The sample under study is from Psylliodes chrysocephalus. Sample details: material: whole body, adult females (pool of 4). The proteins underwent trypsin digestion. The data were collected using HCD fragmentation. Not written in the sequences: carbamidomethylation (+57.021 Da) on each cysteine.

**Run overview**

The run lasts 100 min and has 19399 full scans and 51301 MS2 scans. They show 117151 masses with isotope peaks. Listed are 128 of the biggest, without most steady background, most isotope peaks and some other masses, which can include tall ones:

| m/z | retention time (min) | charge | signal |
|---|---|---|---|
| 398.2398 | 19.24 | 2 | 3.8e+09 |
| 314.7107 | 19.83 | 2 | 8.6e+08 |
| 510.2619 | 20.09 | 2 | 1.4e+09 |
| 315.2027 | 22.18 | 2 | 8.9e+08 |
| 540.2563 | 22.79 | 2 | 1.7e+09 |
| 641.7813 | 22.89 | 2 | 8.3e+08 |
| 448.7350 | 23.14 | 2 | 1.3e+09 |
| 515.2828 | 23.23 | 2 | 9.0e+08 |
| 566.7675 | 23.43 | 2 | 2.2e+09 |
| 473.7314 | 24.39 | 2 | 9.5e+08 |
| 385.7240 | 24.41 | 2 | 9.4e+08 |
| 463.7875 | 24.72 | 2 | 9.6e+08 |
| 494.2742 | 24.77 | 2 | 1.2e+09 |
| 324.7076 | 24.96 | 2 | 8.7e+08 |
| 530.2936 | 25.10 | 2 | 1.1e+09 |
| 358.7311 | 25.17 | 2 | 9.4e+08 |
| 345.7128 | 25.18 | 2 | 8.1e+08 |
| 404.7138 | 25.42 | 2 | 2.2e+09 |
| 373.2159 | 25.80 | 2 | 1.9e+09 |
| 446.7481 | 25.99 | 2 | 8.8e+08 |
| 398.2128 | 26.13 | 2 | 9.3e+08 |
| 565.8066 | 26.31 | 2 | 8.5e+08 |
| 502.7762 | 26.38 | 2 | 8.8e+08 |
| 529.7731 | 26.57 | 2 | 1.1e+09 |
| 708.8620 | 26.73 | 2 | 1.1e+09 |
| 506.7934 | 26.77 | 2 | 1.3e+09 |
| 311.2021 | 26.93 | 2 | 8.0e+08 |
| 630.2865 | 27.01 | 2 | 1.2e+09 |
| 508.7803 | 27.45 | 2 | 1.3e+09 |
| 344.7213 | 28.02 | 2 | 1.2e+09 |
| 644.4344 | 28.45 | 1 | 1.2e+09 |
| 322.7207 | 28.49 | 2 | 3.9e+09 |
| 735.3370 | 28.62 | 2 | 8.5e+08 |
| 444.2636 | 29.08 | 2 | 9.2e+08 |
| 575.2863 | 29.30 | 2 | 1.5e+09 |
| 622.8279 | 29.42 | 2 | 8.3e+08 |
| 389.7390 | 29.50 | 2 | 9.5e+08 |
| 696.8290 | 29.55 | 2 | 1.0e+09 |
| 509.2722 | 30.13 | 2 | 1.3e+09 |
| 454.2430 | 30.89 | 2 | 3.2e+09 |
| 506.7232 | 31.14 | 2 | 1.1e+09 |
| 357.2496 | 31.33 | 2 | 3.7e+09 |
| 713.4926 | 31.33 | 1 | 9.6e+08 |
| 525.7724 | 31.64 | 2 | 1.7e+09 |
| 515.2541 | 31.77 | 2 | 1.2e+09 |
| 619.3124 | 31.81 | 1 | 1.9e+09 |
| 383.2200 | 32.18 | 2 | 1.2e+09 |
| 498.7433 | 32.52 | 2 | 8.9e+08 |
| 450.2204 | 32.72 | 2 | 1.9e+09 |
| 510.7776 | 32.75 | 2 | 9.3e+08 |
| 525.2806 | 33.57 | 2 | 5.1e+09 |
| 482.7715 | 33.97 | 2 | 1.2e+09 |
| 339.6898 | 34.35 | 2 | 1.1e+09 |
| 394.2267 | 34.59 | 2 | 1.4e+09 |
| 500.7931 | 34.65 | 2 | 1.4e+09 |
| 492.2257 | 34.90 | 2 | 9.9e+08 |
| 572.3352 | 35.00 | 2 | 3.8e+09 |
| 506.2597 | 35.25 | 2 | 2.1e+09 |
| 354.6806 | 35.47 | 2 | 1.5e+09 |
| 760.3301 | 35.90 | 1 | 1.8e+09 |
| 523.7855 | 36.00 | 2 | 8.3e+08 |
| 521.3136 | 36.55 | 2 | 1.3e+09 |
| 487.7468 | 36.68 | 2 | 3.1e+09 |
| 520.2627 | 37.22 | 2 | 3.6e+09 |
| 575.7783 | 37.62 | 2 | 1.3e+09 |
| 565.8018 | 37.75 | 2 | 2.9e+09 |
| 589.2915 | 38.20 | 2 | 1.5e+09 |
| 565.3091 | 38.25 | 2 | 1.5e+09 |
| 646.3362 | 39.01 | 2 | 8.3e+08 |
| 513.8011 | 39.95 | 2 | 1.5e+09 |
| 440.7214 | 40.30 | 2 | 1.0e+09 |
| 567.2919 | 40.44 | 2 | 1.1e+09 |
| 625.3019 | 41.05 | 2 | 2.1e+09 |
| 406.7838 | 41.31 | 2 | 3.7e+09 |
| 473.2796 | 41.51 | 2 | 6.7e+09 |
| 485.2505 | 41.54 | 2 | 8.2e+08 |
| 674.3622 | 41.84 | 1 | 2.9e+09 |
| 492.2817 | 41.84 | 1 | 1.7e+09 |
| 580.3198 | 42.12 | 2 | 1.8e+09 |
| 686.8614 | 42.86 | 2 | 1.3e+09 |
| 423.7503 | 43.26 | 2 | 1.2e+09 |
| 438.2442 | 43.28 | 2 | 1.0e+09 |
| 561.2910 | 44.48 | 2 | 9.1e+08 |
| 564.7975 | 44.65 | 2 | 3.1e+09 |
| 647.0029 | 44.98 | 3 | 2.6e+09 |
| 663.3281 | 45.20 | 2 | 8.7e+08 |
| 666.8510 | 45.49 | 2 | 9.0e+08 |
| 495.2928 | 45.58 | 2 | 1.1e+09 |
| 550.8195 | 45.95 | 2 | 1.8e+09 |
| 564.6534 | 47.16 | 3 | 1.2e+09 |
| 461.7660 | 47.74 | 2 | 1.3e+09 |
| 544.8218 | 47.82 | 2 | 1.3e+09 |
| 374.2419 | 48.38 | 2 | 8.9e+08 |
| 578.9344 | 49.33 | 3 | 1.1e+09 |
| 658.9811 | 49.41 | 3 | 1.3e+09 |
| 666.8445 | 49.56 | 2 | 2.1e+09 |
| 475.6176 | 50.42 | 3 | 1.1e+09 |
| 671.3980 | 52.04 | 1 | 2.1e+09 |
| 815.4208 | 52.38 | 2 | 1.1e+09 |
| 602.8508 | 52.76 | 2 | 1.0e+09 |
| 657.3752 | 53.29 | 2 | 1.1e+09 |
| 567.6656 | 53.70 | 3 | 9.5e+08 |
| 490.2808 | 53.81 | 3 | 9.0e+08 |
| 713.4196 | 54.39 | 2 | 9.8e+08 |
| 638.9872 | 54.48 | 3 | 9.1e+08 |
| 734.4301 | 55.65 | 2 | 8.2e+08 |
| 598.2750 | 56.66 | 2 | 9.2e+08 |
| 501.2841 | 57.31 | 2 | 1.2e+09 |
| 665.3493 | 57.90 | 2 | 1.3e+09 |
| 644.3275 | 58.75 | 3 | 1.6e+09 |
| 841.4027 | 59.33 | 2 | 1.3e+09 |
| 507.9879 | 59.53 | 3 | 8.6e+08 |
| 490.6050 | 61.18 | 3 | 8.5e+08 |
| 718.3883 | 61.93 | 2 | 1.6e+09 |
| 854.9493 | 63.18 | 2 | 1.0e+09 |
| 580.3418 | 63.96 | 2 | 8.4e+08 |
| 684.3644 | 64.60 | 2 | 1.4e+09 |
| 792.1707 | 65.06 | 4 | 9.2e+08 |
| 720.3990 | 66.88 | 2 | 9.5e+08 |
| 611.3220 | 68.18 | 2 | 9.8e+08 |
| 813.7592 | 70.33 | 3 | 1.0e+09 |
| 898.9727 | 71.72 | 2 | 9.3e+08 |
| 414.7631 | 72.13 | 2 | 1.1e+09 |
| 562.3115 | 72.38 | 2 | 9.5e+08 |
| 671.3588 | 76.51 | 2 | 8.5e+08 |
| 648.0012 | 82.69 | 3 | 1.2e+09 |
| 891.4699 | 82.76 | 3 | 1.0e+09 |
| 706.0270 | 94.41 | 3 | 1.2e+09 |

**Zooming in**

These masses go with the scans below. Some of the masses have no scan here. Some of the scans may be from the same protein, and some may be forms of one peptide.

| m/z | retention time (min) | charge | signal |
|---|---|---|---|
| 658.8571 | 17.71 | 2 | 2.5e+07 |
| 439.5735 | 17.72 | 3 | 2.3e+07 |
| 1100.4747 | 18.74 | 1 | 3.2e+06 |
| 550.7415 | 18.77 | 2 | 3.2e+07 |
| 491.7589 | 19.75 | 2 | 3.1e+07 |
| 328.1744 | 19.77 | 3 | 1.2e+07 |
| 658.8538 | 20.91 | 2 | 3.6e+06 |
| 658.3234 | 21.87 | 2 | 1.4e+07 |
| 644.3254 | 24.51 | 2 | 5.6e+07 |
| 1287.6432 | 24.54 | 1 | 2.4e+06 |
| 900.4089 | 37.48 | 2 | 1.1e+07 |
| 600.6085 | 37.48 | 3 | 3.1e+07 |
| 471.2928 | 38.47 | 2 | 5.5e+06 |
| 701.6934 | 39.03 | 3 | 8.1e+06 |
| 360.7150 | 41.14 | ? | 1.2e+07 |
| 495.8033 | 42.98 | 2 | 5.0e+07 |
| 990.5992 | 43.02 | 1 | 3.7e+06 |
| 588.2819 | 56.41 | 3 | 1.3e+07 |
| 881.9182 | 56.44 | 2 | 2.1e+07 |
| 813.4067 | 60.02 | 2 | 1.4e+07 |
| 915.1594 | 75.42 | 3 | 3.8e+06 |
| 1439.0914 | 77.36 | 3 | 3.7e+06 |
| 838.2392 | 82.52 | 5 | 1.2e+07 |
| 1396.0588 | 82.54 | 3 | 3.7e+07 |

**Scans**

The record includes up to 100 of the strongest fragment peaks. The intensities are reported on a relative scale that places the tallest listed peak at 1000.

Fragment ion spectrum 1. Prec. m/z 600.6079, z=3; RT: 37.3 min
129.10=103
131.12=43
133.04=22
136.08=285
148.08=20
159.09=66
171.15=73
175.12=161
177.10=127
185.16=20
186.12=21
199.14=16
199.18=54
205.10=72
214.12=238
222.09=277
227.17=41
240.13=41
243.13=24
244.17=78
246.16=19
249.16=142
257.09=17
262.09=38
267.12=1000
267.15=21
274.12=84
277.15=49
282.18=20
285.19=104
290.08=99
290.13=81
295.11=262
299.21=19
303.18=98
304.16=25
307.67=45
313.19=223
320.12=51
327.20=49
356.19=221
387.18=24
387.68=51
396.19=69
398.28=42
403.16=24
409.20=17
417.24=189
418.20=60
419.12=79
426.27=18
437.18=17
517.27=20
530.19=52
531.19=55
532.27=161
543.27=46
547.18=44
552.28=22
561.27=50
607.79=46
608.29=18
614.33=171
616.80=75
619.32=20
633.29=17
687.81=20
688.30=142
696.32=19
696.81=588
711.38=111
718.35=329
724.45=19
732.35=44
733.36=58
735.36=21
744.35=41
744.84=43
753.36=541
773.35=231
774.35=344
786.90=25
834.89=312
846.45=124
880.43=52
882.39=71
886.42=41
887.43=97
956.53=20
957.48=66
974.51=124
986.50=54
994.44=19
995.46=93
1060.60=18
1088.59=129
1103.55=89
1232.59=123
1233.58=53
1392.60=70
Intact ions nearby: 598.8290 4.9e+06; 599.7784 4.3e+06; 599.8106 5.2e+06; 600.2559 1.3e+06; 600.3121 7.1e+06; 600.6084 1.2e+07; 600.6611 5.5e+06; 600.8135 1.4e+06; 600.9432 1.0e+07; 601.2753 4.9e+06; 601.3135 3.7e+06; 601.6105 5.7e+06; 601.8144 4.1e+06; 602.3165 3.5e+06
Ion assignments: immonium C(cam) = 133.04 | immonium Y = 136.08 | immonium W = 159.09 | y1 = 175.12 | internal LE = 243.13 | internal YI-CO = 249.16 | internal CE-CO = 262.09 | a2 = 267.12 | internal IC = 274.12 | internal YI = 277.15 | internal CE = 290.08 | b2 = 295.11 | y2 = 304.16 | internal ICE = 403.16 | y3 = 417.24 | internal CEE = 419.12 | internal YIC = 437.18 | y4 = 532.27 | y8-H2O++ = 543.27 | internal CEEQ = 547.18 | y8++ = 552.28 | y9-H2O++ = 607.79 | y9-NH3++ = 608.29 | y9++ = 616.80 | y10-H2O++ = 687.81 | y10-NH3++ = 688.30 | y10++ = 696.81 | y5 = 718.35 | y11-H2O++ = 744.35 | y11-NH3++ = 744.84 | y11++ = 753.36 | y12++ = 834.89 | y6 = 846.45 | y7-NH3 = 957.48 | y7 = 974.51 | y8 = 1103.55 | y9 = 1232.59
Peptide candidates:
* MYICEEQKWDLER, probability 0.99
Protein: Troponin I (PSYICH_LOCUS2233, A0A9P0G3I4)
Probably mixed in: GGVVIPDGMEPK (2+, m/z 599.81): b3 = 214.12 | y2 = 244.17 | b4 = 313.19 | b5 = 426.27 | y5 = 561.27 | y7 = 773.35

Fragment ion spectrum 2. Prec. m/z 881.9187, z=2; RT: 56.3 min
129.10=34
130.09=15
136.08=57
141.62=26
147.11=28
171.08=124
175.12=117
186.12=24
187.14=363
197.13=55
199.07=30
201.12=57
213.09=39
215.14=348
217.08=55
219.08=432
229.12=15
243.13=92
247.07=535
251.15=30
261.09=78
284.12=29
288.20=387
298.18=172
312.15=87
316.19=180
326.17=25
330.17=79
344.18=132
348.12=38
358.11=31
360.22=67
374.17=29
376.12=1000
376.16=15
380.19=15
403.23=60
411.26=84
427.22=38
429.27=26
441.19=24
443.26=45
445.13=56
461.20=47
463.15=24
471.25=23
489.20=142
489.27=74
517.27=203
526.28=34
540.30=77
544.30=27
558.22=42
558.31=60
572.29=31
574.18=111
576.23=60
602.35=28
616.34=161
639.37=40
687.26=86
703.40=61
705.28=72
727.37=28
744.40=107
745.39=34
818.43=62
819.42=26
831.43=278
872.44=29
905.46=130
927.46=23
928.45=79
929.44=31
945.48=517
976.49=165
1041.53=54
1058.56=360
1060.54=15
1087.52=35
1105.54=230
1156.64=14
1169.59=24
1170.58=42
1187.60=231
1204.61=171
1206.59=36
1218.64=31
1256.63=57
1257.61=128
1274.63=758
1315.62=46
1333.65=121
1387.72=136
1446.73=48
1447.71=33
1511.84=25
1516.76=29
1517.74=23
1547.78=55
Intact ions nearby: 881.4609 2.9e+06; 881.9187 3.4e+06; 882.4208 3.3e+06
Ion assignments: y1 = 175.12 | internal SE-H2O = 199.07 | internal IS = 201.12 | internal SE = 217.08 | a2 = 219.08 | internal DL = 229.12 | internal EI = 243.13 | b2 = 247.07 | internal ME = 261.09 | y2 = 288.20 | internal EIS-H2O = 312.15 | internal EIS = 330.17 | a3 = 348.12 | b3-H2O = 358.11 | internal MEI = 374.17 | b3 = 376.12 | y3 = 403.23 | a4 = 461.20 | b4 = 489.20 | y4 = 517.27 | b5-H2O = 558.22 | b5 = 576.23 | y5 = 616.34 | b6-H2O = 687.26 | b6 = 705.28 | y6-NH3 = 727.37 | y6 = 744.40 | y7 = 831.43 | y8-H2O = 927.46 | y8-NH3 = 928.45 | y8 = 945.48 | y9-NH3 = 1041.53 | y9 = 1058.56 | y10-H2O = 1169.59 | y10-NH3 = 1170.58 | y10 = 1187.60 | y11-H2O = 1256.63 | y11-NH3 = 1257.61 | y11 = 1274.63 | y12 = 1387.72 | y13 = 1516.76
Peptide candidates:
* DMEISELNSQVNDLR, probability 0.99
Protein: a variant or close relative of Troponin I (PSYICH_LOCUS2233, A0A9P0G3I4)
Probably mixed in: TITLEVEASDTIENVK (2+, m/z 881.46): y1 = 147.11 | b2 = 215.14 | b3 = 316.19 | y3 = 360.22 | b4 = 429.27 | y4 = 489.27 | b5 = 558.31 | y5 = 602.35 | y6 = 703.40 | y7 = 818.43 | y8 = 905.46 | y9 = 976.49 | y10 = 1105.54 | y11 = 1204.61 | y12 = 1333.65 | y13 = 1446.73 | y14 = 1547.78

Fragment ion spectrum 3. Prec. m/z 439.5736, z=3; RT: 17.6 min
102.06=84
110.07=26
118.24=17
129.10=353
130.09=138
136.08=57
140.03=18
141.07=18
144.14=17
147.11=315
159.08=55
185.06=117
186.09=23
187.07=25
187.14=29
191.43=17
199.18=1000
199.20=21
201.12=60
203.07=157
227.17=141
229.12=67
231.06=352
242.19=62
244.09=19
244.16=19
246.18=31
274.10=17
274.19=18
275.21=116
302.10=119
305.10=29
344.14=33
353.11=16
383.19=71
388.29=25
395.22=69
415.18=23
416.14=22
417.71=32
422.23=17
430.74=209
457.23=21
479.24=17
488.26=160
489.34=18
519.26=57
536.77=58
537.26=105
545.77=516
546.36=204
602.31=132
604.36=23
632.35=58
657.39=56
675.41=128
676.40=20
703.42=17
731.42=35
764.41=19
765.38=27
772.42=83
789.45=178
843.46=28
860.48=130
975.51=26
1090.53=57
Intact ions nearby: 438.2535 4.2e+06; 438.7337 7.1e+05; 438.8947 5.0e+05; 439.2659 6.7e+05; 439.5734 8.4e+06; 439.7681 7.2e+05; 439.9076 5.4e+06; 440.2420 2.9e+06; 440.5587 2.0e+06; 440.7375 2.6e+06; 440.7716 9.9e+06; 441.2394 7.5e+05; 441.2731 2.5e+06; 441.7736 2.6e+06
Ion assignments: immonium E = 102.06 | y1-H2O = 129.10 | y1-NH3 = 130.09 | internal GT-H2O = 141.07 | y1 = 147.11 | internal GT = 159.08 | internal AN = 186.09 | internal DA = 187.07 | a2 = 199.18 | internal ID-CO = 201.12 | internal DD-CO = 203.07 | b2 = 227.17 | internal ID = 229.12 | internal DD = 231.06 | internal LK = 242.19 | internal NE = 244.09 | y2 = 275.21 | internal DDA = 302.10 | internal IDD = 344.14 | y3 = 388.29 | y7++ = 395.22 | internal IDDA = 415.18 | internal DDAN = 416.14 | y8-NH3++ = 422.23 | y8++ = 430.74 | b4 = 457.23 | y9++ = 488.26 | y4 = 489.34 | y10-H2O++ = 536.77 | y10-NH3++ = 537.26 | y10++ = 545.77 | y5 = 546.36 | y11++ = 602.31 | y6-H2O = 657.39 | y6 = 675.41 | y7-NH3 = 772.42 | y7 = 789.45 | y8-NH3 = 843.46 | y8 = 860.48 | y9 = 975.51 | y10 = 1090.53
Peptide candidates:
* LIDDANEGTLKK, probability 0.99
Protein: Troponin I (PSYICH_LOCUS2233, A0A9P0G3I4)

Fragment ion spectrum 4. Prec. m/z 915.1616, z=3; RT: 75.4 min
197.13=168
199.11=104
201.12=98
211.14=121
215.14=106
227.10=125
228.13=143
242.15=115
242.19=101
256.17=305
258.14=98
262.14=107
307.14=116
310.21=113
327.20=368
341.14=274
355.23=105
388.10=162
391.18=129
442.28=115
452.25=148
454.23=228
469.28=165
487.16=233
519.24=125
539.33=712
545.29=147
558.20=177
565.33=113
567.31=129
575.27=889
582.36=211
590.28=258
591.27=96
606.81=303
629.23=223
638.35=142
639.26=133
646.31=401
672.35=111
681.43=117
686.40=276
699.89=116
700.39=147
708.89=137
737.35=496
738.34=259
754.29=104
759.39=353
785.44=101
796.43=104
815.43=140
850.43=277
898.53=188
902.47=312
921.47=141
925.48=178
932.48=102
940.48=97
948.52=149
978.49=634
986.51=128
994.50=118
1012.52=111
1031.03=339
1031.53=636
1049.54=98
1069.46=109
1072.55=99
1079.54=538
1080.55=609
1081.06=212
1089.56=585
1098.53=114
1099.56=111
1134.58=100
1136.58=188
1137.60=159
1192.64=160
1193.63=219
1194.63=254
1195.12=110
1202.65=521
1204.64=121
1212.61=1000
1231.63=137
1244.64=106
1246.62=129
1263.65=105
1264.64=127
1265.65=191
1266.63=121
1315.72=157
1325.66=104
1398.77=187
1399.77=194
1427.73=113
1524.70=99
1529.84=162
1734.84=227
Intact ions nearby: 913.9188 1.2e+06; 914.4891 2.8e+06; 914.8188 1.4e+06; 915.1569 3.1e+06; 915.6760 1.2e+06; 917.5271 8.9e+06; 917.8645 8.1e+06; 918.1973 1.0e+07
Ion assignments: b2 = 242.19 | y2 = 262.14 | internal VIN = 327.20 | internal PEN = 341.14 | internal LPEN = 454.23 | b9++ = 545.29 | internal PENIL = 567.31 | y5 = 575.27 | y11++ = 606.81 | internal PENILA = 638.35 | y6 = 646.31 | b12-H2O++ = 699.89 | b12-H2O++ iso1 = 700.39 | b12++ = 708.89 | y7 = 759.39 | y9 = 986.51 | b9-NH3 = 1072.55 | b9 = 1089.56 | y10-NH3 = 1098.53 | b10 = 1202.65 | y11 = 1212.61 | b11 = 1315.72 | b12-H2O = 1398.77 | b12-NH3 = 1399.77 | b13 = 1529.84
Peptide candidates:
* KLVINENYDIITLPENILAPTDDK with an M+2 precursor, probability 0.90
Protein: Troponin I (PSYICH_LOCUS2233, A0A9P0G3I4)

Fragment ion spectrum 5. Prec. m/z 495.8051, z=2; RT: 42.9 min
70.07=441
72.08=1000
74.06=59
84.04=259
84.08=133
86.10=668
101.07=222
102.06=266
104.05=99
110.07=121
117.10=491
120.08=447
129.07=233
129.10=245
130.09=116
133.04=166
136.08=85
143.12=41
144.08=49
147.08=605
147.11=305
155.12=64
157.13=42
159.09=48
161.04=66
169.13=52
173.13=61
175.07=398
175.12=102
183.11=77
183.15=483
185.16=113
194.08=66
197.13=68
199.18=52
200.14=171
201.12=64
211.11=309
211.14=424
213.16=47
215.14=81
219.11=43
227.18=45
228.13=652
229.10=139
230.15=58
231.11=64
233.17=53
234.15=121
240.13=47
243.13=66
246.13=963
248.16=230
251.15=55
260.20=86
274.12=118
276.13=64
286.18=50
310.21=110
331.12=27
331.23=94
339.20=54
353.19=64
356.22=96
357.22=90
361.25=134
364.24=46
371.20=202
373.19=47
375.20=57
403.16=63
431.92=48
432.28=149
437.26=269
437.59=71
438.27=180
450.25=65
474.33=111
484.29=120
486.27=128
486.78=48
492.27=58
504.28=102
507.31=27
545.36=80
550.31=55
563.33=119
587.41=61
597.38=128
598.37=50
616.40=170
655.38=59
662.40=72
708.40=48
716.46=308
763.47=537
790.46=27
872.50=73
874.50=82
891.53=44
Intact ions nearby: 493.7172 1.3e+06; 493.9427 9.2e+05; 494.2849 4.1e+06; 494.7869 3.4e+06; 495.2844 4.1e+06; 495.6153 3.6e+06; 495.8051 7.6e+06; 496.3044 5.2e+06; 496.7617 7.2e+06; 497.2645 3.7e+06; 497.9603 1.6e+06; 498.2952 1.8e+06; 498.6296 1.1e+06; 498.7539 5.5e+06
Ion assignments: immonium V = 72.08 | immonium T = 74.06 | immonium Q-NH3 = 84.04 | immonium K-NH3 = 84.08 | immonium L/I = 86.10 | immonium Q = 101.07 | immonium F = 120.08 | y1-H2O = 129.10 | y1-NH3 = 130.09 | y1 = 147.11 | a2 = 200.14 | b2-NH3 = 211.11 | b2 = 228.13 | y2 = 260.20 | internal ALT = 286.18 | y3 = 331.23 | internal ALTA = 357.22 | b3 = 375.20 | y4 = 432.28 | y8-H2O++ = 437.26 | y5 = 545.36 | y6 = 616.40 | y7 = 763.47 | y8-NH3 = 874.50 | y8 = 891.53
Peptide candidates:
* VQFALTAIK, probability 0.99
Protein: Small ribosomal subunit protein uS13 (PSYICH_LOCUS554, A0A9P0CGF3)
Probably mixed in: CIEILLTK (2+, m/z 495.29): y2 = 248.16 | b2 = 274.12 | y3 = 361.25 | b3 = 403.16 | y4 = 474.33 | y5 = 587.41 | y6 = 716.46

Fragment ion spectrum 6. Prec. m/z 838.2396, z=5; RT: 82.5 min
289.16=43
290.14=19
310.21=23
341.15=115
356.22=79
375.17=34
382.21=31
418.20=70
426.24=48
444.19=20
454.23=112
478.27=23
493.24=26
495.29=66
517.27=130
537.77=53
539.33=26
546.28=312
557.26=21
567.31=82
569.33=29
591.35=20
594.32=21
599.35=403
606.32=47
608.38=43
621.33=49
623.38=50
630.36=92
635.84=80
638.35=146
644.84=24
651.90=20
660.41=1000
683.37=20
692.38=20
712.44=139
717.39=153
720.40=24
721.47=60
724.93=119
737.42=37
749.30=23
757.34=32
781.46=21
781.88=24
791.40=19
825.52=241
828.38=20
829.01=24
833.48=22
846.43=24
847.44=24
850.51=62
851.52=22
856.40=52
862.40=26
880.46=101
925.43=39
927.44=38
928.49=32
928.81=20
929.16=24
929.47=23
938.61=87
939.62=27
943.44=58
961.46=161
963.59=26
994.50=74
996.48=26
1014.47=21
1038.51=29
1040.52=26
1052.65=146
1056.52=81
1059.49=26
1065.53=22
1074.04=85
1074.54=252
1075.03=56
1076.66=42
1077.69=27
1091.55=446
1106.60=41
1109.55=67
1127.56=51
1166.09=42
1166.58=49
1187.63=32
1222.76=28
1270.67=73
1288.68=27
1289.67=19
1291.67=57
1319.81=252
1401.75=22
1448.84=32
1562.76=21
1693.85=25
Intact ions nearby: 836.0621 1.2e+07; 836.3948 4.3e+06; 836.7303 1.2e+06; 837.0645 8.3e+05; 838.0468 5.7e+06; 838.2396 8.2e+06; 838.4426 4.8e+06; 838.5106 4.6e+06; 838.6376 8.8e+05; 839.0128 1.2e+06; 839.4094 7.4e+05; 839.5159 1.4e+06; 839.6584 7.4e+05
Ion assignments: y2 = 289.16 | internal PEN = 341.15 | internal PNY = 375.17 | y3 = 418.20 | internal LPEN = 454.23 | y4 = 517.27 | y9-NH3++ = 537.77 | y9++ = 546.28 | internal PTDDK = 557.26 | internal PENIL = 567.31 | b5 = 569.33 | y5 = 630.36 | internal PENILA = 638.35 | b6 = 683.37 | y6 = 717.39 | b7 = 846.43 | b7 iso1 = 847.44 | y7 = 880.46 | y25+++ = 928.81 | b8 = 961.46 | y8 = 994.50 | y19-NH3++ = 1065.53 | y19++ = 1074.04 | b9 = 1074.54 | y9 = 1091.55 | y20++ = 1109.55 | y21++ = 1166.09 | b10 = 1187.63 | b11-H2O = 1270.67 | b11 = 1288.68 | b23-NH3++ = 1289.67 | y11 = 1291.67 | b12 = 1401.75
Peptide candidates:
* LVINENYDIITLPENILAPTDDKEAVSIPNYSLVENR with an M+2 precursor, probability 0.85
* LVINENYDIITLPEN(+0.98)ILAPTDDKEAVSIPNYSLVENR with an M+1 precursor, probability 0.10
Protein: Troponin I (PSYICH_LOCUS2233, A0A9P0G3I4)

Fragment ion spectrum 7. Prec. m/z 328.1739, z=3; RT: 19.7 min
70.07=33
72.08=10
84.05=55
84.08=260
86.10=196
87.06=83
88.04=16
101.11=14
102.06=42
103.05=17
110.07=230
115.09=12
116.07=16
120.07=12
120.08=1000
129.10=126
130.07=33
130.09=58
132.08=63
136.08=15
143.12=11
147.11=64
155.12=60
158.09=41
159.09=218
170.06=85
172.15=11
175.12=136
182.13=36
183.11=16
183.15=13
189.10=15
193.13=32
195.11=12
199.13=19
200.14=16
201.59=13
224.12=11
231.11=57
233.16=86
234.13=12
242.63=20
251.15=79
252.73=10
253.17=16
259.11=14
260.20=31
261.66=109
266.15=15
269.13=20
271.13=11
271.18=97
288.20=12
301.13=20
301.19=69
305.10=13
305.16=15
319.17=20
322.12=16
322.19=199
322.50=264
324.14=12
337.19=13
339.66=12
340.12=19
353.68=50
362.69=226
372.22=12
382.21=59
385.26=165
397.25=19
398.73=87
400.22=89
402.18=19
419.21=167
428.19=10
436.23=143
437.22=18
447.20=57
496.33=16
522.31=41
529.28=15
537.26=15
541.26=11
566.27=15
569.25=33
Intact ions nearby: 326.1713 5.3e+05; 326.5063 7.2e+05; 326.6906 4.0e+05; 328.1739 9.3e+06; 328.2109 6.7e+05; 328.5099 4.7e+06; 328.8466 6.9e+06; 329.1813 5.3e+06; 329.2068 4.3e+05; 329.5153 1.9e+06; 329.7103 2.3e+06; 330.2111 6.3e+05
Ion assignments: immonium E-H2O = 84.05 | immonium K-NH3 = 84.08 | immonium N = 87.06 | a1 = 101.11 | immonium E = 102.06 | immonium F = 120.08 | y1-NH3 = 158.09 | a2 = 172.15 | y1 = 175.12 | b2-H2O = 182.13 | b2-NH3 = 183.11 | b2 = 200.14 | b3-H2O = 253.17 | b3 = 271.18 | y2-NH3 = 305.16 | y2 = 322.19 | a4 = 372.22 | b4-H2O = 382.21 | b4 = 400.22 | y3-NH3 = 419.21 | y3 = 436.23 | b5-H2O = 529.28 | y4-NH3 = 566.27
Peptide candidates:
* KAAEFNFR, probability 0.99
Protein: Troponin I (PSYICH_LOCUS2233, A0A9P0G3I4)

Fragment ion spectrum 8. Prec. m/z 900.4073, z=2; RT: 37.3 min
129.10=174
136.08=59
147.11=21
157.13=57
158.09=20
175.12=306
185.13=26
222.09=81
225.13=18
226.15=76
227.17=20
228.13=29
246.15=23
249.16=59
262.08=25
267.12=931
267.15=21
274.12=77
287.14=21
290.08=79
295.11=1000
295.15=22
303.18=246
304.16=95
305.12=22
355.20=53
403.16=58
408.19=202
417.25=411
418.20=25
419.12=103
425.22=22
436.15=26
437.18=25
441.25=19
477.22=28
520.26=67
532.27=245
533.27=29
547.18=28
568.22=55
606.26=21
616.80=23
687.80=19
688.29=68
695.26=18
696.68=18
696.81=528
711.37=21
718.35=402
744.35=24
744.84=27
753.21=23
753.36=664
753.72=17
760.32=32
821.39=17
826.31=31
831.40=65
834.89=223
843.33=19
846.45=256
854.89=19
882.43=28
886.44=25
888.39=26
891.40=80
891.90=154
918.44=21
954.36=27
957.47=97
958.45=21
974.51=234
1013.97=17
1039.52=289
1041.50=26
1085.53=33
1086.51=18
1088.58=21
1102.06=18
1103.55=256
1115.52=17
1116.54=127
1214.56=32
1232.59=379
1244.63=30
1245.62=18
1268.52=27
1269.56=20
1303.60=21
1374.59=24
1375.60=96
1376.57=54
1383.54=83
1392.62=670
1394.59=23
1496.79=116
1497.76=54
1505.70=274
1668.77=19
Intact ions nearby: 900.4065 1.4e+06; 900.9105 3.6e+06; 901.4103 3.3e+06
The same neutral mass as scan 1, in a different charge state and at about the same time. Recurring here: that scan's y6, y7, y8, y9, y9++, y10++, y11++ and y12++.
Ion assignments: immonium Y = 136.08 | y1-NH3 = 158.09 | y1 = 175.12 | internal CE-CO = 262.08 | a2 = 267.12 | internal IC = 274.12 | y2-NH3 = 287.14 | internal CE = 290.08 | b2 = 295.11 | y2 = 304.16 | internal ICE = 403.16 | b3 = 408.19 | y3 = 417.25 | internal CEE = 419.12 | y4 = 532.27 | b4 = 568.22 | y9++ = 616.80 | y10-H2O++ = 687.80 | y10-NH3++ = 688.29 | y10++ = 696.81 | y5 = 718.35 | y11-H2O++ = 744.35 | y11-NH3++ = 744.84 | y11++ = 753.36 | b6 = 826.31 | y12++ = 834.89 | y6 = 846.45 | p-H2O++ = 891.40 | p-NH3++ = 891.90 | b7 = 954.36 | y7-NH3 = 957.47 | y7 = 974.51 | y8-H2O = 1085.53 | y8-NH3 = 1086.51 | y8 = 1103.55 | y9 = 1232.59 | y10-NH3 = 1375.60 | y10 = 1392.62 | y11 = 1505.70 | y12 = 1668.77
Peptide candidates:
* MYICEEQKWDLER, probability 0.99
Protein: Troponin I (PSYICH_LOCUS2233, A0A9P0G3I4)

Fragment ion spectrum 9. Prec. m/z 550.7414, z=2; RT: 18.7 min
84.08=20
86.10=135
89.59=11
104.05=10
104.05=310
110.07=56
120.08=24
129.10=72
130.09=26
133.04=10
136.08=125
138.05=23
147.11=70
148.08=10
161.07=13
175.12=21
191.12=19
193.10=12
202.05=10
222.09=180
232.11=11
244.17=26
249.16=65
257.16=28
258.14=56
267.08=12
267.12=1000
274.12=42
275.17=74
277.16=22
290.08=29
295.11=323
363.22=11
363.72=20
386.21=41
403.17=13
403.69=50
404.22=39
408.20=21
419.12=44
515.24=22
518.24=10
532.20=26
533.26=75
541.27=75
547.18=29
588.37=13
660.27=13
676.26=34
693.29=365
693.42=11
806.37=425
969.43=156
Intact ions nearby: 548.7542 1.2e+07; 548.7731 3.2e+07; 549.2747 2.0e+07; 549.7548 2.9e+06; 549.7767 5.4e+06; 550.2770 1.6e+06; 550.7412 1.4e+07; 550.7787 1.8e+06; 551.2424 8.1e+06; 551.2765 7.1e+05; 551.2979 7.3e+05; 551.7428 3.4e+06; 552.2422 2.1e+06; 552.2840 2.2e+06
Compared with scan 8, this peptide measures about 699.33 Da lighter. Shared peaks include scan 8's b2 and b3. Moved by the same mass: scan 8's y6 to 147.11 (y1 here), y7 to 275.17 (y2 here), y8 to 404.22 (y3 here), y9 to 533.26 (y4 here), y10 to 693.29 (y5 here).
Ion assignments: immonium K-NH3 = 84.08 | immonium L/I = 86.10 | immonium M = 104.05 | y1-H2O = 129.10 | y1-NH3 = 130.09 | immonium C(cam) = 133.04 | immonium Y = 136.08 | y1 = 147.11 | internal YI-CO = 249.16 | y2-H2O = 257.16 | y2-NH3 = 258.14 | a2 = 267.12 | internal IC = 274.12 | y2 = 275.17 | internal YI = 277.16 | internal CE = 290.08 | b2 = 295.11 | y3-H2O = 386.21 | internal ICE = 403.17 | y6++ = 403.69 | y3 = 404.22 | b3 = 408.20 | internal CEE = 419.12 | y4-H2O = 515.24 | internal ICEE = 532.20 | y4 = 533.26 | internal CEEQ = 547.18 | y5-NH3 = 676.26 | y5 = 693.29 | y6 = 806.37 | y7 = 969.43
Peptide candidates:
* MYICEEQK, probability 0.99
Protein: Troponin I (PSYICH_LOCUS2233, A0A9P0G3I4)

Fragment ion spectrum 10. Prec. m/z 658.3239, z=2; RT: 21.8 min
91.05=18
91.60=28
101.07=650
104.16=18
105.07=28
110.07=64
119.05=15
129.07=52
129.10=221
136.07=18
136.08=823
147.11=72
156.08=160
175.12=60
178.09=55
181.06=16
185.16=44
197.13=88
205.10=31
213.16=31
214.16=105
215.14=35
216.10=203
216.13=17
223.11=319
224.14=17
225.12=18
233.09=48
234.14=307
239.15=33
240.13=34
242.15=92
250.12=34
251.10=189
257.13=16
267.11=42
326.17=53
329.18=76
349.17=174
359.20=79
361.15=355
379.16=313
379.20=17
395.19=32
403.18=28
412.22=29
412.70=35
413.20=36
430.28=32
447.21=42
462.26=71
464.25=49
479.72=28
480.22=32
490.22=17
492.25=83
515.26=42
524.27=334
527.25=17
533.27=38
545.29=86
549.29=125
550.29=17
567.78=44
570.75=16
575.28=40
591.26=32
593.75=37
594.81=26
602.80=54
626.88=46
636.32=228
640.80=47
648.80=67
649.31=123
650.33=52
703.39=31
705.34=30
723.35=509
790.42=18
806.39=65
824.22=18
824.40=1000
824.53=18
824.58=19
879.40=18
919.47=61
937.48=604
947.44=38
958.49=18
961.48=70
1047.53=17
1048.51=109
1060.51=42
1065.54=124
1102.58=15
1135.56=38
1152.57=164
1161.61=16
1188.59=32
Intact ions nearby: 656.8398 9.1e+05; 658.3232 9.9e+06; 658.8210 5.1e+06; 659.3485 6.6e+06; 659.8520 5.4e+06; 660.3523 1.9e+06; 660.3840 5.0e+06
Ion assignments: immonium Q = 101.07 | y1-H2O = 129.10 | immonium Y = 136.08 | y1 = 147.11 | internal LT-H2O = 197.13 | internal QL-CO = 214.16 | internal LT = 215.14 | internal SQ = 216.10 | y2-H2O = 216.13 | a2 = 223.11 | b2-H2O = 233.09 | y2 = 234.14 | internal QL = 242.15 | b2 = 251.10 | internal SQL = 329.18 | y3 = 349.17 | b3-H2O = 361.15 | b3 = 379.16 | y8++ = 412.70 | y8++ iso1 = 413.20 | y4 = 462.26 | a4 = 464.25 | b4 = 492.25 | y10-H2O++ = 524.27 | y10++ = 533.27 | y5 = 549.29 | y11-H2O++ = 567.78 | b5-H2O = 575.28 | y6 = 636.32 | y7-H2O = 705.34 | y7 = 723.35 | y8-H2O = 806.39 | y8 = 824.40 | y9-H2O = 919.47 | y9 = 937.48 | y10-H2O = 1047.53 | y10-NH3 = 1048.51 | y10 = 1065.54 | y11-NH3 = 1135.56 | y11 = 1152.57
Peptide candidates:
* YSQLTSSSLDSK, probability 0.99
Protein: Small ribosomal subunit protein uS13 (PSYICH_LOCUS554, A0A9P0CGF3)

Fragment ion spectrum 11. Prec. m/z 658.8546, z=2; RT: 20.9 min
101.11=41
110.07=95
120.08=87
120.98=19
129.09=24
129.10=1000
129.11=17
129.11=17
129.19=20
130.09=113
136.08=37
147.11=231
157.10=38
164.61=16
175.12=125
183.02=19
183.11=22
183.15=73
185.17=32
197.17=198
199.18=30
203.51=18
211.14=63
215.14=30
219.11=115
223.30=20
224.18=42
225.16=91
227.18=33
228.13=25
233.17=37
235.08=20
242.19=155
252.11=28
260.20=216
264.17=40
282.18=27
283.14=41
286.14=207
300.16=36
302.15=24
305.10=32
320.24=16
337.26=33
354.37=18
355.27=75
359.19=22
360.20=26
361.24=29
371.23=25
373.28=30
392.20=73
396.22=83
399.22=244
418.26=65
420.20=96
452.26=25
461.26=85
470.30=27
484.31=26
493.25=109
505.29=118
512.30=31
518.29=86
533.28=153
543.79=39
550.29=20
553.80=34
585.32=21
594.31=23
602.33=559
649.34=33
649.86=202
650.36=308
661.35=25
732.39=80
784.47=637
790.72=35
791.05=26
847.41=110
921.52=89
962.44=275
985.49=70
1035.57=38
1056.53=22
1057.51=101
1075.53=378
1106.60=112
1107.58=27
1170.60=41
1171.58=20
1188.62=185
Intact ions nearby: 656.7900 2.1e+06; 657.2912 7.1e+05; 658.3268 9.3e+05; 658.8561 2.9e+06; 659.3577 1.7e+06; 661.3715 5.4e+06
Ion assignments: a1 = 101.11 | y1-H2O = 129.10 | y1-NH3 = 130.09 | y1 = 147.11 | b2-H2O = 224.18 | b2-NH3 = 225.16 | b2 = 242.19 | y2 = 260.20 | b3-H2O = 337.26 | b3 = 355.27 | y3 = 361.24 | y4 = 418.26 | b4 = 470.30 | b5 = 585.32 | p-H2O++ = 649.86 | p-H2O++ iso1 = 650.36 | y6 = 661.35 | y7 = 732.39 | y8 = 847.41 | y9 = 962.44 | b10 = 1057.51 | y10 = 1075.53 | b11 = 1170.60 | y11-NH3 = 1171.58 | y11 = 1188.62
Peptide candidates:
* KLIDDANEGTLK, probability 0.99
Protein: Troponin I (PSYICH_LOCUS2233, A0A9P0G3I4)

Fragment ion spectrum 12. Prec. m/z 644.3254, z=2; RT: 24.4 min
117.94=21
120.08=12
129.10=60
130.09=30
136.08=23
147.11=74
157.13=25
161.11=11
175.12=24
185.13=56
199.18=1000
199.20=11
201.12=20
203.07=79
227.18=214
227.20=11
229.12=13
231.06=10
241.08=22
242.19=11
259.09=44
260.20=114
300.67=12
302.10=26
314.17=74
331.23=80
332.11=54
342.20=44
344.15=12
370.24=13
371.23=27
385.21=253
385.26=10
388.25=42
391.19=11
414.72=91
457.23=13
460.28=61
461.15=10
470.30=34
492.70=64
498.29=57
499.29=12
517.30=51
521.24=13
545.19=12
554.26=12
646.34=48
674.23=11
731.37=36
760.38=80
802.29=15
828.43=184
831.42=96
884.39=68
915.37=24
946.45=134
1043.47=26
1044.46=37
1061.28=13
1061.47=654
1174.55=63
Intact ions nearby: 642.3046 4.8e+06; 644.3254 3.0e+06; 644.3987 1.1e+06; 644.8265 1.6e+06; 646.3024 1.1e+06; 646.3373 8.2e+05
Ion assignments: y1-H2O = 129.10 | y1-NH3 = 130.09 | y1 = 147.11 | a2 = 199.18 | internal ID-CO = 201.12 | internal DD-CO = 203.07 | b2 = 227.18 | internal ID = 229.12 | internal DD = 231.06 | internal EE-H2O = 241.08 | y2-H2O = 242.19 | internal EE = 259.09 | y2 = 260.20 | internal DDA = 302.10 | b3 = 342.20 | internal IDD = 344.15 | y3-H2O = 370.24 | y3-NH3 = 371.23 | y3 = 388.25 | b4 = 457.23 | y4-H2O = 499.29 | y4 = 517.30 | y5 = 646.34 | y6 = 760.38 | y7 = 831.42 | y8 = 946.45 | y9-H2O = 1043.47 | y9-NH3 = 1044.46 | y9 = 1061.47 | y10 = 1174.55
Peptide candidates:
* LIDDANEEQLK, probability 0.99
Protein: a variant or close relative of Troponin I (PSYICH_LOCUS2233, A0A9P0G3I4)

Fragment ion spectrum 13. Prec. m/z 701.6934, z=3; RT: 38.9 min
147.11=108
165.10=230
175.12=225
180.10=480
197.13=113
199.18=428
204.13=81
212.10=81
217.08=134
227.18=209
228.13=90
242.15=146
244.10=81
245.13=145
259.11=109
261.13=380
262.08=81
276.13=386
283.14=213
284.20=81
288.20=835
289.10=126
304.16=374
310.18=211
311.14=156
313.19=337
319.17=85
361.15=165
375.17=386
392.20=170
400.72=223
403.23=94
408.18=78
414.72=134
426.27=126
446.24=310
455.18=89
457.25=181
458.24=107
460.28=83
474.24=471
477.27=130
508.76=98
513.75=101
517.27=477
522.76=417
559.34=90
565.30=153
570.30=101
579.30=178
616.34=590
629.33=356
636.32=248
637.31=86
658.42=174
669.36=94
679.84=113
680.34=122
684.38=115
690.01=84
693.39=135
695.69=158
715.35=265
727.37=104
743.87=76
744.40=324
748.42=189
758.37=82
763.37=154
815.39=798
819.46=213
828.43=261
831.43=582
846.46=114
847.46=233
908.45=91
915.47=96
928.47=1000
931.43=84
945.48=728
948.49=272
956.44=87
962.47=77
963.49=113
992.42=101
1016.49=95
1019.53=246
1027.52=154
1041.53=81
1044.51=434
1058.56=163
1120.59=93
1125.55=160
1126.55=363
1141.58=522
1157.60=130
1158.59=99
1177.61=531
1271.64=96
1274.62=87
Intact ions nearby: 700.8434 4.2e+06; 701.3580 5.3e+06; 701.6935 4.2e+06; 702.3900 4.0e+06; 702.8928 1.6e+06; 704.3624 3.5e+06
Ion assignments: y1 = 175.12 | y2 = 288.20 | y3 = 403.23 | b6++ = 414.72 | b8-H2O++ = 513.75 | y4 = 517.27 | b8++ = 522.76 | b9-H2O++ = 570.30 | b9++ = 579.30 | y5 = 616.34 | b10++ = 636.32 | b11++ = 679.84 | b11++ iso1 = 680.34 | p-NH3+++ = 695.69 | b5 = 715.35 | y6-NH3 = 727.37 | b12++ = 743.87 | y6 = 744.40 | b6 = 828.43 | y7 = 831.43 | b7 = 915.47 | y8 = 945.48 | y9-NH3 = 1041.53 | b8 = 1044.51 | y9 = 1058.56 | b9 = 1157.60 | b10 = 1271.64 | y11 = 1274.62
Peptide candidates:
* KRDWEISELNSQVNDLR with an M+1 precursor, probability 0.99
Protein: Troponin I (PSYICH_LOCUS2233, A0A9P0G3I4)

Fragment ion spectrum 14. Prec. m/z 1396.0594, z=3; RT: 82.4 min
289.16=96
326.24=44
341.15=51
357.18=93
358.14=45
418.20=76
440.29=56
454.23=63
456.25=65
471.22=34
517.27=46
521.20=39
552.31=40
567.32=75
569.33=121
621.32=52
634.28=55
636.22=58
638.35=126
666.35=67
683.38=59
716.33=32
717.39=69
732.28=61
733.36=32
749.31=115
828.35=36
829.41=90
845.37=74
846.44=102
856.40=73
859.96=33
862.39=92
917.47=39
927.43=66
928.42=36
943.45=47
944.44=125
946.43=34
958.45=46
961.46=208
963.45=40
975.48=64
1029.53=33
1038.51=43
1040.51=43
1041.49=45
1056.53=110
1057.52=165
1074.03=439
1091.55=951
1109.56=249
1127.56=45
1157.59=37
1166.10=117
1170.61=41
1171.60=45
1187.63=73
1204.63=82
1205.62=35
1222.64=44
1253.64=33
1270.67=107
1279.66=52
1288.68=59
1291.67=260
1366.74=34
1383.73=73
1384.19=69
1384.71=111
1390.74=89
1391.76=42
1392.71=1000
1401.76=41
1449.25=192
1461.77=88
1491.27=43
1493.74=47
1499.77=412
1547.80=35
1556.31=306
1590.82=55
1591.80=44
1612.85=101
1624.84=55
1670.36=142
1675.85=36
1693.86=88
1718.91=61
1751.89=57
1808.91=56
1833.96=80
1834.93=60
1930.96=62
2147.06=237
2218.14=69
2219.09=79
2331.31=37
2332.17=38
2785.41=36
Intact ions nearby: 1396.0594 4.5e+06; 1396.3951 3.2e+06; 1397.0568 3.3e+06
Ion assignments: y2 = 289.16 | b3 = 326.24 | internal PEN = 341.15 | internal INE = 357.18 | internal NEN = 358.14 | y3 = 418.20 | b4 = 440.29 | internal VINE = 456.25 | y4 = 517.27 | internal NENY = 521.20 | b5-NH3 = 552.31 | internal PENIL = 567.32 | b5 = 569.33 | internal PENILA = 638.35 | b6-NH3 = 666.35 | b6 = 683.38 | y6 = 717.39 | b7-NH3 = 829.41 | b7 = 846.44 | y15++ = 859.96 | y16++ = 917.47 | b8-H2O = 943.45 | b8-NH3 = 944.44 | b8 = 961.46 | b9-H2O = 1056.53 | b9-NH3 = 1057.52 | y19++ = 1074.03 | y9 = 1091.55 | y20++ = 1109.56 | y21-NH3++ = 1157.59 | y21++ = 1166.10 | b10-NH3 = 1170.61 | b10-NH3 iso1 = 1171.60 | b10 = 1187.63 | y10 = 1204.63 | y22++ = 1222.64 | b11-H2O = 1270.67 | y23++ = 1279.66 | b11 = 1288.68 | y11 = 1291.67 | b12-H2O = 1383.73 | y25-NH3++ = 1384.19 | y12 = 1390.74 | y25++ = 1392.71 | b12 = 1401.76 | y26++ = 1449.25 | y13 = 1461.77 | b27++ = 1491.27 | y27++ = 1499.77 | b28++ = 1547.80 | y28++ = 1556.31 | y14 = 1590.82 | y29++ = 1612.85 | y30++ = 1670.36 | y15 = 1718.91 | y31++ = 1751.89 | y32++ = 1808.91 | y16 = 1833.96 | b33++ = 1834.93 | y17-H2O = 1930.96 | y19 = 2147.06
Peptide candidates:
* LVINENYDIITLPENILAPTDDKEAVSIPNYSLVENR with an M+1 precursor, probability 0.99
Protein: Troponin I (PSYICH_LOCUS2233, A0A9P0G3I4)

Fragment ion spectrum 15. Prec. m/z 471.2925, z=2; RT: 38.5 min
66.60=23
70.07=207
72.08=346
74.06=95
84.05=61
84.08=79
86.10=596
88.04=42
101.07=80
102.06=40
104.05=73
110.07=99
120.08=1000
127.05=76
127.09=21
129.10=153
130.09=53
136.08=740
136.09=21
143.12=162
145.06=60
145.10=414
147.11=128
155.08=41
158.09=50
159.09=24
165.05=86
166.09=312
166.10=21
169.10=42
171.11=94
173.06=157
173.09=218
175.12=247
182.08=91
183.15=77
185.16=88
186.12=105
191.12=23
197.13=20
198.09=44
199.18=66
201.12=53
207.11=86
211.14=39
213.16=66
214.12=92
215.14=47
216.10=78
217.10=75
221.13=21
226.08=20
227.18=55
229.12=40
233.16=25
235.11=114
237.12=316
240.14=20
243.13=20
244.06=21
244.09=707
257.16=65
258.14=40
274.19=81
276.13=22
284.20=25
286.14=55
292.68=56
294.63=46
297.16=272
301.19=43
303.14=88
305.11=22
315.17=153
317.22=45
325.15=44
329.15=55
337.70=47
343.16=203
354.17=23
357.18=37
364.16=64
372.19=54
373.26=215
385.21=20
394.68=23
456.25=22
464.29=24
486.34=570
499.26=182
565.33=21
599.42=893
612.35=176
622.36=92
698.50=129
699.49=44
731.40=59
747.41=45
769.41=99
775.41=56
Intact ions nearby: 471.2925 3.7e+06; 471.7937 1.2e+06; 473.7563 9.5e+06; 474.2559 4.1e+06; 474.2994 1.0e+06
Ion assignments: immonium V = 72.08 | immonium L/I = 86.10 | immonium D = 88.04 | a2 = 145.06 | y1-NH3 = 158.09 | b2 = 173.06 | y1 = 175.12 | a3 = 216.10 | b3-H2O = 226.08 | b3 = 244.09 | y2-NH3 = 257.16 | y2 = 274.19 | internal AVI = 284.20 | internal DAV = 286.14 | a4 = 315.17 | b4-H2O = 325.15 | b4 = 343.16 | y3 = 373.26 | b5 = 456.25 | y4 = 486.34 | y5 = 599.42 | y6 = 698.50
Peptide candidates:
* GDAVILVVR, probability 0.99
Protein: Small nuclear ribonucleoprotein Sm D2 (PSYICH_LOCUS6966, A0A9P0G849)

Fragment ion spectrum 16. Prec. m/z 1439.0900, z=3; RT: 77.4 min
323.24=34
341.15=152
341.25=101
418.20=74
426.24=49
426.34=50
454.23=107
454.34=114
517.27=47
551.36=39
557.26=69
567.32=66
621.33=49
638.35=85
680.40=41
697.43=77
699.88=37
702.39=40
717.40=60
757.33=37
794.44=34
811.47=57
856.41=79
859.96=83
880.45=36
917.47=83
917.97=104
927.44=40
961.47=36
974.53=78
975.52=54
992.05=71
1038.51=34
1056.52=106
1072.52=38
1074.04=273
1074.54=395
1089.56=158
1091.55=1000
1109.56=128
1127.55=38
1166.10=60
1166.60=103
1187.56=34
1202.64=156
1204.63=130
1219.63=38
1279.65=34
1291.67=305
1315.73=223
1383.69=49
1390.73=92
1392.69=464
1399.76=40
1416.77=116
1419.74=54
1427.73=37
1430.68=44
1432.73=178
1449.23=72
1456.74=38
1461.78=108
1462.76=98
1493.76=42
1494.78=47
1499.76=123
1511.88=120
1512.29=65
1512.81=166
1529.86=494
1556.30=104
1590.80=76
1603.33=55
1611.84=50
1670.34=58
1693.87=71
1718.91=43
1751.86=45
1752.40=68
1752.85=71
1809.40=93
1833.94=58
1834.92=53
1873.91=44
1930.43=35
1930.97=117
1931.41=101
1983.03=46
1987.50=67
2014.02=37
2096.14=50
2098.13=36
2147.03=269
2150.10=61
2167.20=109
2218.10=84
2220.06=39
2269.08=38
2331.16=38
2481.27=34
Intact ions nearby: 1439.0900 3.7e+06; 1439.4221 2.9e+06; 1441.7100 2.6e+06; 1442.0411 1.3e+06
Ion assignments: b3-H2O = 323.24 | internal PEN = 341.15 | b3 = 341.25 | y3 = 418.20 | a4 = 426.34 | internal LPEN = 454.23 | b4 = 454.34 | y4 = 517.27 | b5-NH3 = 551.36 | internal PTDDK = 557.26 | internal PENIL = 567.32 | internal PENILA = 638.35 | b6-NH3 = 680.40 | b6 = 697.43 | b12-H2O++ = 699.88 | y6 = 717.40 | b7-NH3 = 794.44 | b7 = 811.47 | y15++ = 859.96 | y7 = 880.45 | y16++ = 917.47 | y16++ iso1 = 917.97 | b8 = 974.53 | b17++ = 992.05 | b9-NH3 = 1072.52 | y19++ = 1074.04 | y9-NH3 = 1074.54 | b9 = 1089.56 | y9 = 1091.55 | y20++ = 1109.56 | y21++ = 1166.10 | y21++ iso1 = 1166.60 | b10 = 1202.64 | y10 = 1204.63 | y23++ = 1279.65 | y11 = 1291.67 | b11 = 1315.73 | y25-H2O++ = 1383.69 | y12 = 1390.73 | y25++ = 1392.69 | b12-NH3 = 1399.76 | b12 = 1416.77 | p-NH3+++ = 1432.73 | y26++ = 1449.23 | y13 = 1461.78 | y27++ = 1499.76 | b13-NH3 = 1512.81 | b13 = 1529.86 | y28++ = 1556.30 | y14 = 1590.80 | b29-NH3++ = 1603.33 | y15 = 1718.91 | y16 = 1833.94 | y17-H2O = 1930.97 | b18 = 2096.14 | b19 = 2167.20 | y20 = 2218.10 | y21 = 2331.16
Peptide candidates:
* KLVINENYDIITLPENILAPTDDKEAVSIPNYSLVENR with an M+2 precursor, probability 0.99
Protein: Troponin I (PSYICH_LOCUS2233, A0A9P0G3I4)

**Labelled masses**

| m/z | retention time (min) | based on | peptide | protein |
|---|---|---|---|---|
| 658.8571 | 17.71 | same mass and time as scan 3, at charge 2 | LIDDANEGTLKK | Troponin I (A0A9P0G3I4) |
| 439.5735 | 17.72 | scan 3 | LIDDANEGTLKK | Troponin I (A0A9P0G3I4) |
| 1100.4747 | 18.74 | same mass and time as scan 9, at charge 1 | MYICEEQK | Troponin I (A0A9P0G3I4) |
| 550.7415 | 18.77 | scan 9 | MYICEEQK | Troponin I (A0A9P0G3I4) |
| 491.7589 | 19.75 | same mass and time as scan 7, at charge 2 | KAAEFNFR | Troponin I (A0A9P0G3I4) |
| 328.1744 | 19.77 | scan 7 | KAAEFNFR | Troponin I (A0A9P0G3I4) |
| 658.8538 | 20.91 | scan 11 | KLIDDANEGTLK | Troponin I (A0A9P0G3I4) |
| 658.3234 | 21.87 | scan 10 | YSQLTSSSLDSK | Small ribosomal subunit protein uS13 (A0A9P0CGF3) |
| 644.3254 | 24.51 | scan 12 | LIDDANEEQLK | a variant or close relative of Troponin I (A0A9P0G3I4) |
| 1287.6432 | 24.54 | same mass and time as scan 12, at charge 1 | LIDDANEEQLK | a variant or close relative of Troponin I (A0A9P0G3I4) |
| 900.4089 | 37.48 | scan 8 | MYICEEQKWDLER | Troponin I (A0A9P0G3I4) |
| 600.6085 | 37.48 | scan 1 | MYICEEQKWDLER | Troponin I (A0A9P0G3I4) |
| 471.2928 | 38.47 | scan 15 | GDAVILVVR | Small nuclear ribonucleoprotein Sm D2 (A0A9P0G849) |
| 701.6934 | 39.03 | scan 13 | KRDWEISELNSQVNDLR with an M+1 precursor | Troponin I (A0A9P0G3I4) |
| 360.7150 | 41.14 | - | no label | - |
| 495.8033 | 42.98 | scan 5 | VQFALTAIK | Small ribosomal subunit protein uS13 (A0A9P0CGF3) |
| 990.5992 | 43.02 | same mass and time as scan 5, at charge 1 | VQFALTAIK | Small ribosomal subunit protein uS13 (A0A9P0CGF3) |
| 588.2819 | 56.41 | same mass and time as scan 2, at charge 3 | DMEISELNSQVNDLR | a variant or close relative of Troponin I (A0A9P0G3I4) |
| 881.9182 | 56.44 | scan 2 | DMEISELNSQVNDLR | a variant or close relative of Troponin I (A0A9P0G3I4) |
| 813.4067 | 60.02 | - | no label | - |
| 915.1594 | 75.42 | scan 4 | KLVINENYDIITLPENILAPTDDK with an M+2 precursor | Troponin I (A0A9P0G3I4) |
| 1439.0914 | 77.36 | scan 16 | KLVINENYDIITLPENILAPTDDKEAVSIPNYSLVENR with an M+2 precursor | Troponin I (A0A9P0G3I4) |
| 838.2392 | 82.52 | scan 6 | LVINENYDIITLPENILAPTDDKEAVSIPNYSLVENR with an M+2 precursor | Troponin I (A0A9P0G3I4) |
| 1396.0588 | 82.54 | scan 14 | LVINENYDIITLPENILAPTDDKEAVSIPNYSLVENR with an M+1 precursor | Troponin I (A0A9P0G3I4) |

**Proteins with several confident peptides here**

- Scans 1, 2, 3, 4, 6, 7, 8, 9, 11, 12, 13, 14 and 16: 11 peptides of Troponin I (PSYICH_LOCUS2233, A0A9P0G3I4) or of its close relatives.
- Scans 5 and 10: 2 peptides of Small ribosomal subunit protein uS13 (PSYICH_LOCUS554, A0A9P0CGF3). These scans cover residues 26-34 and 95-106 of its 152 residues.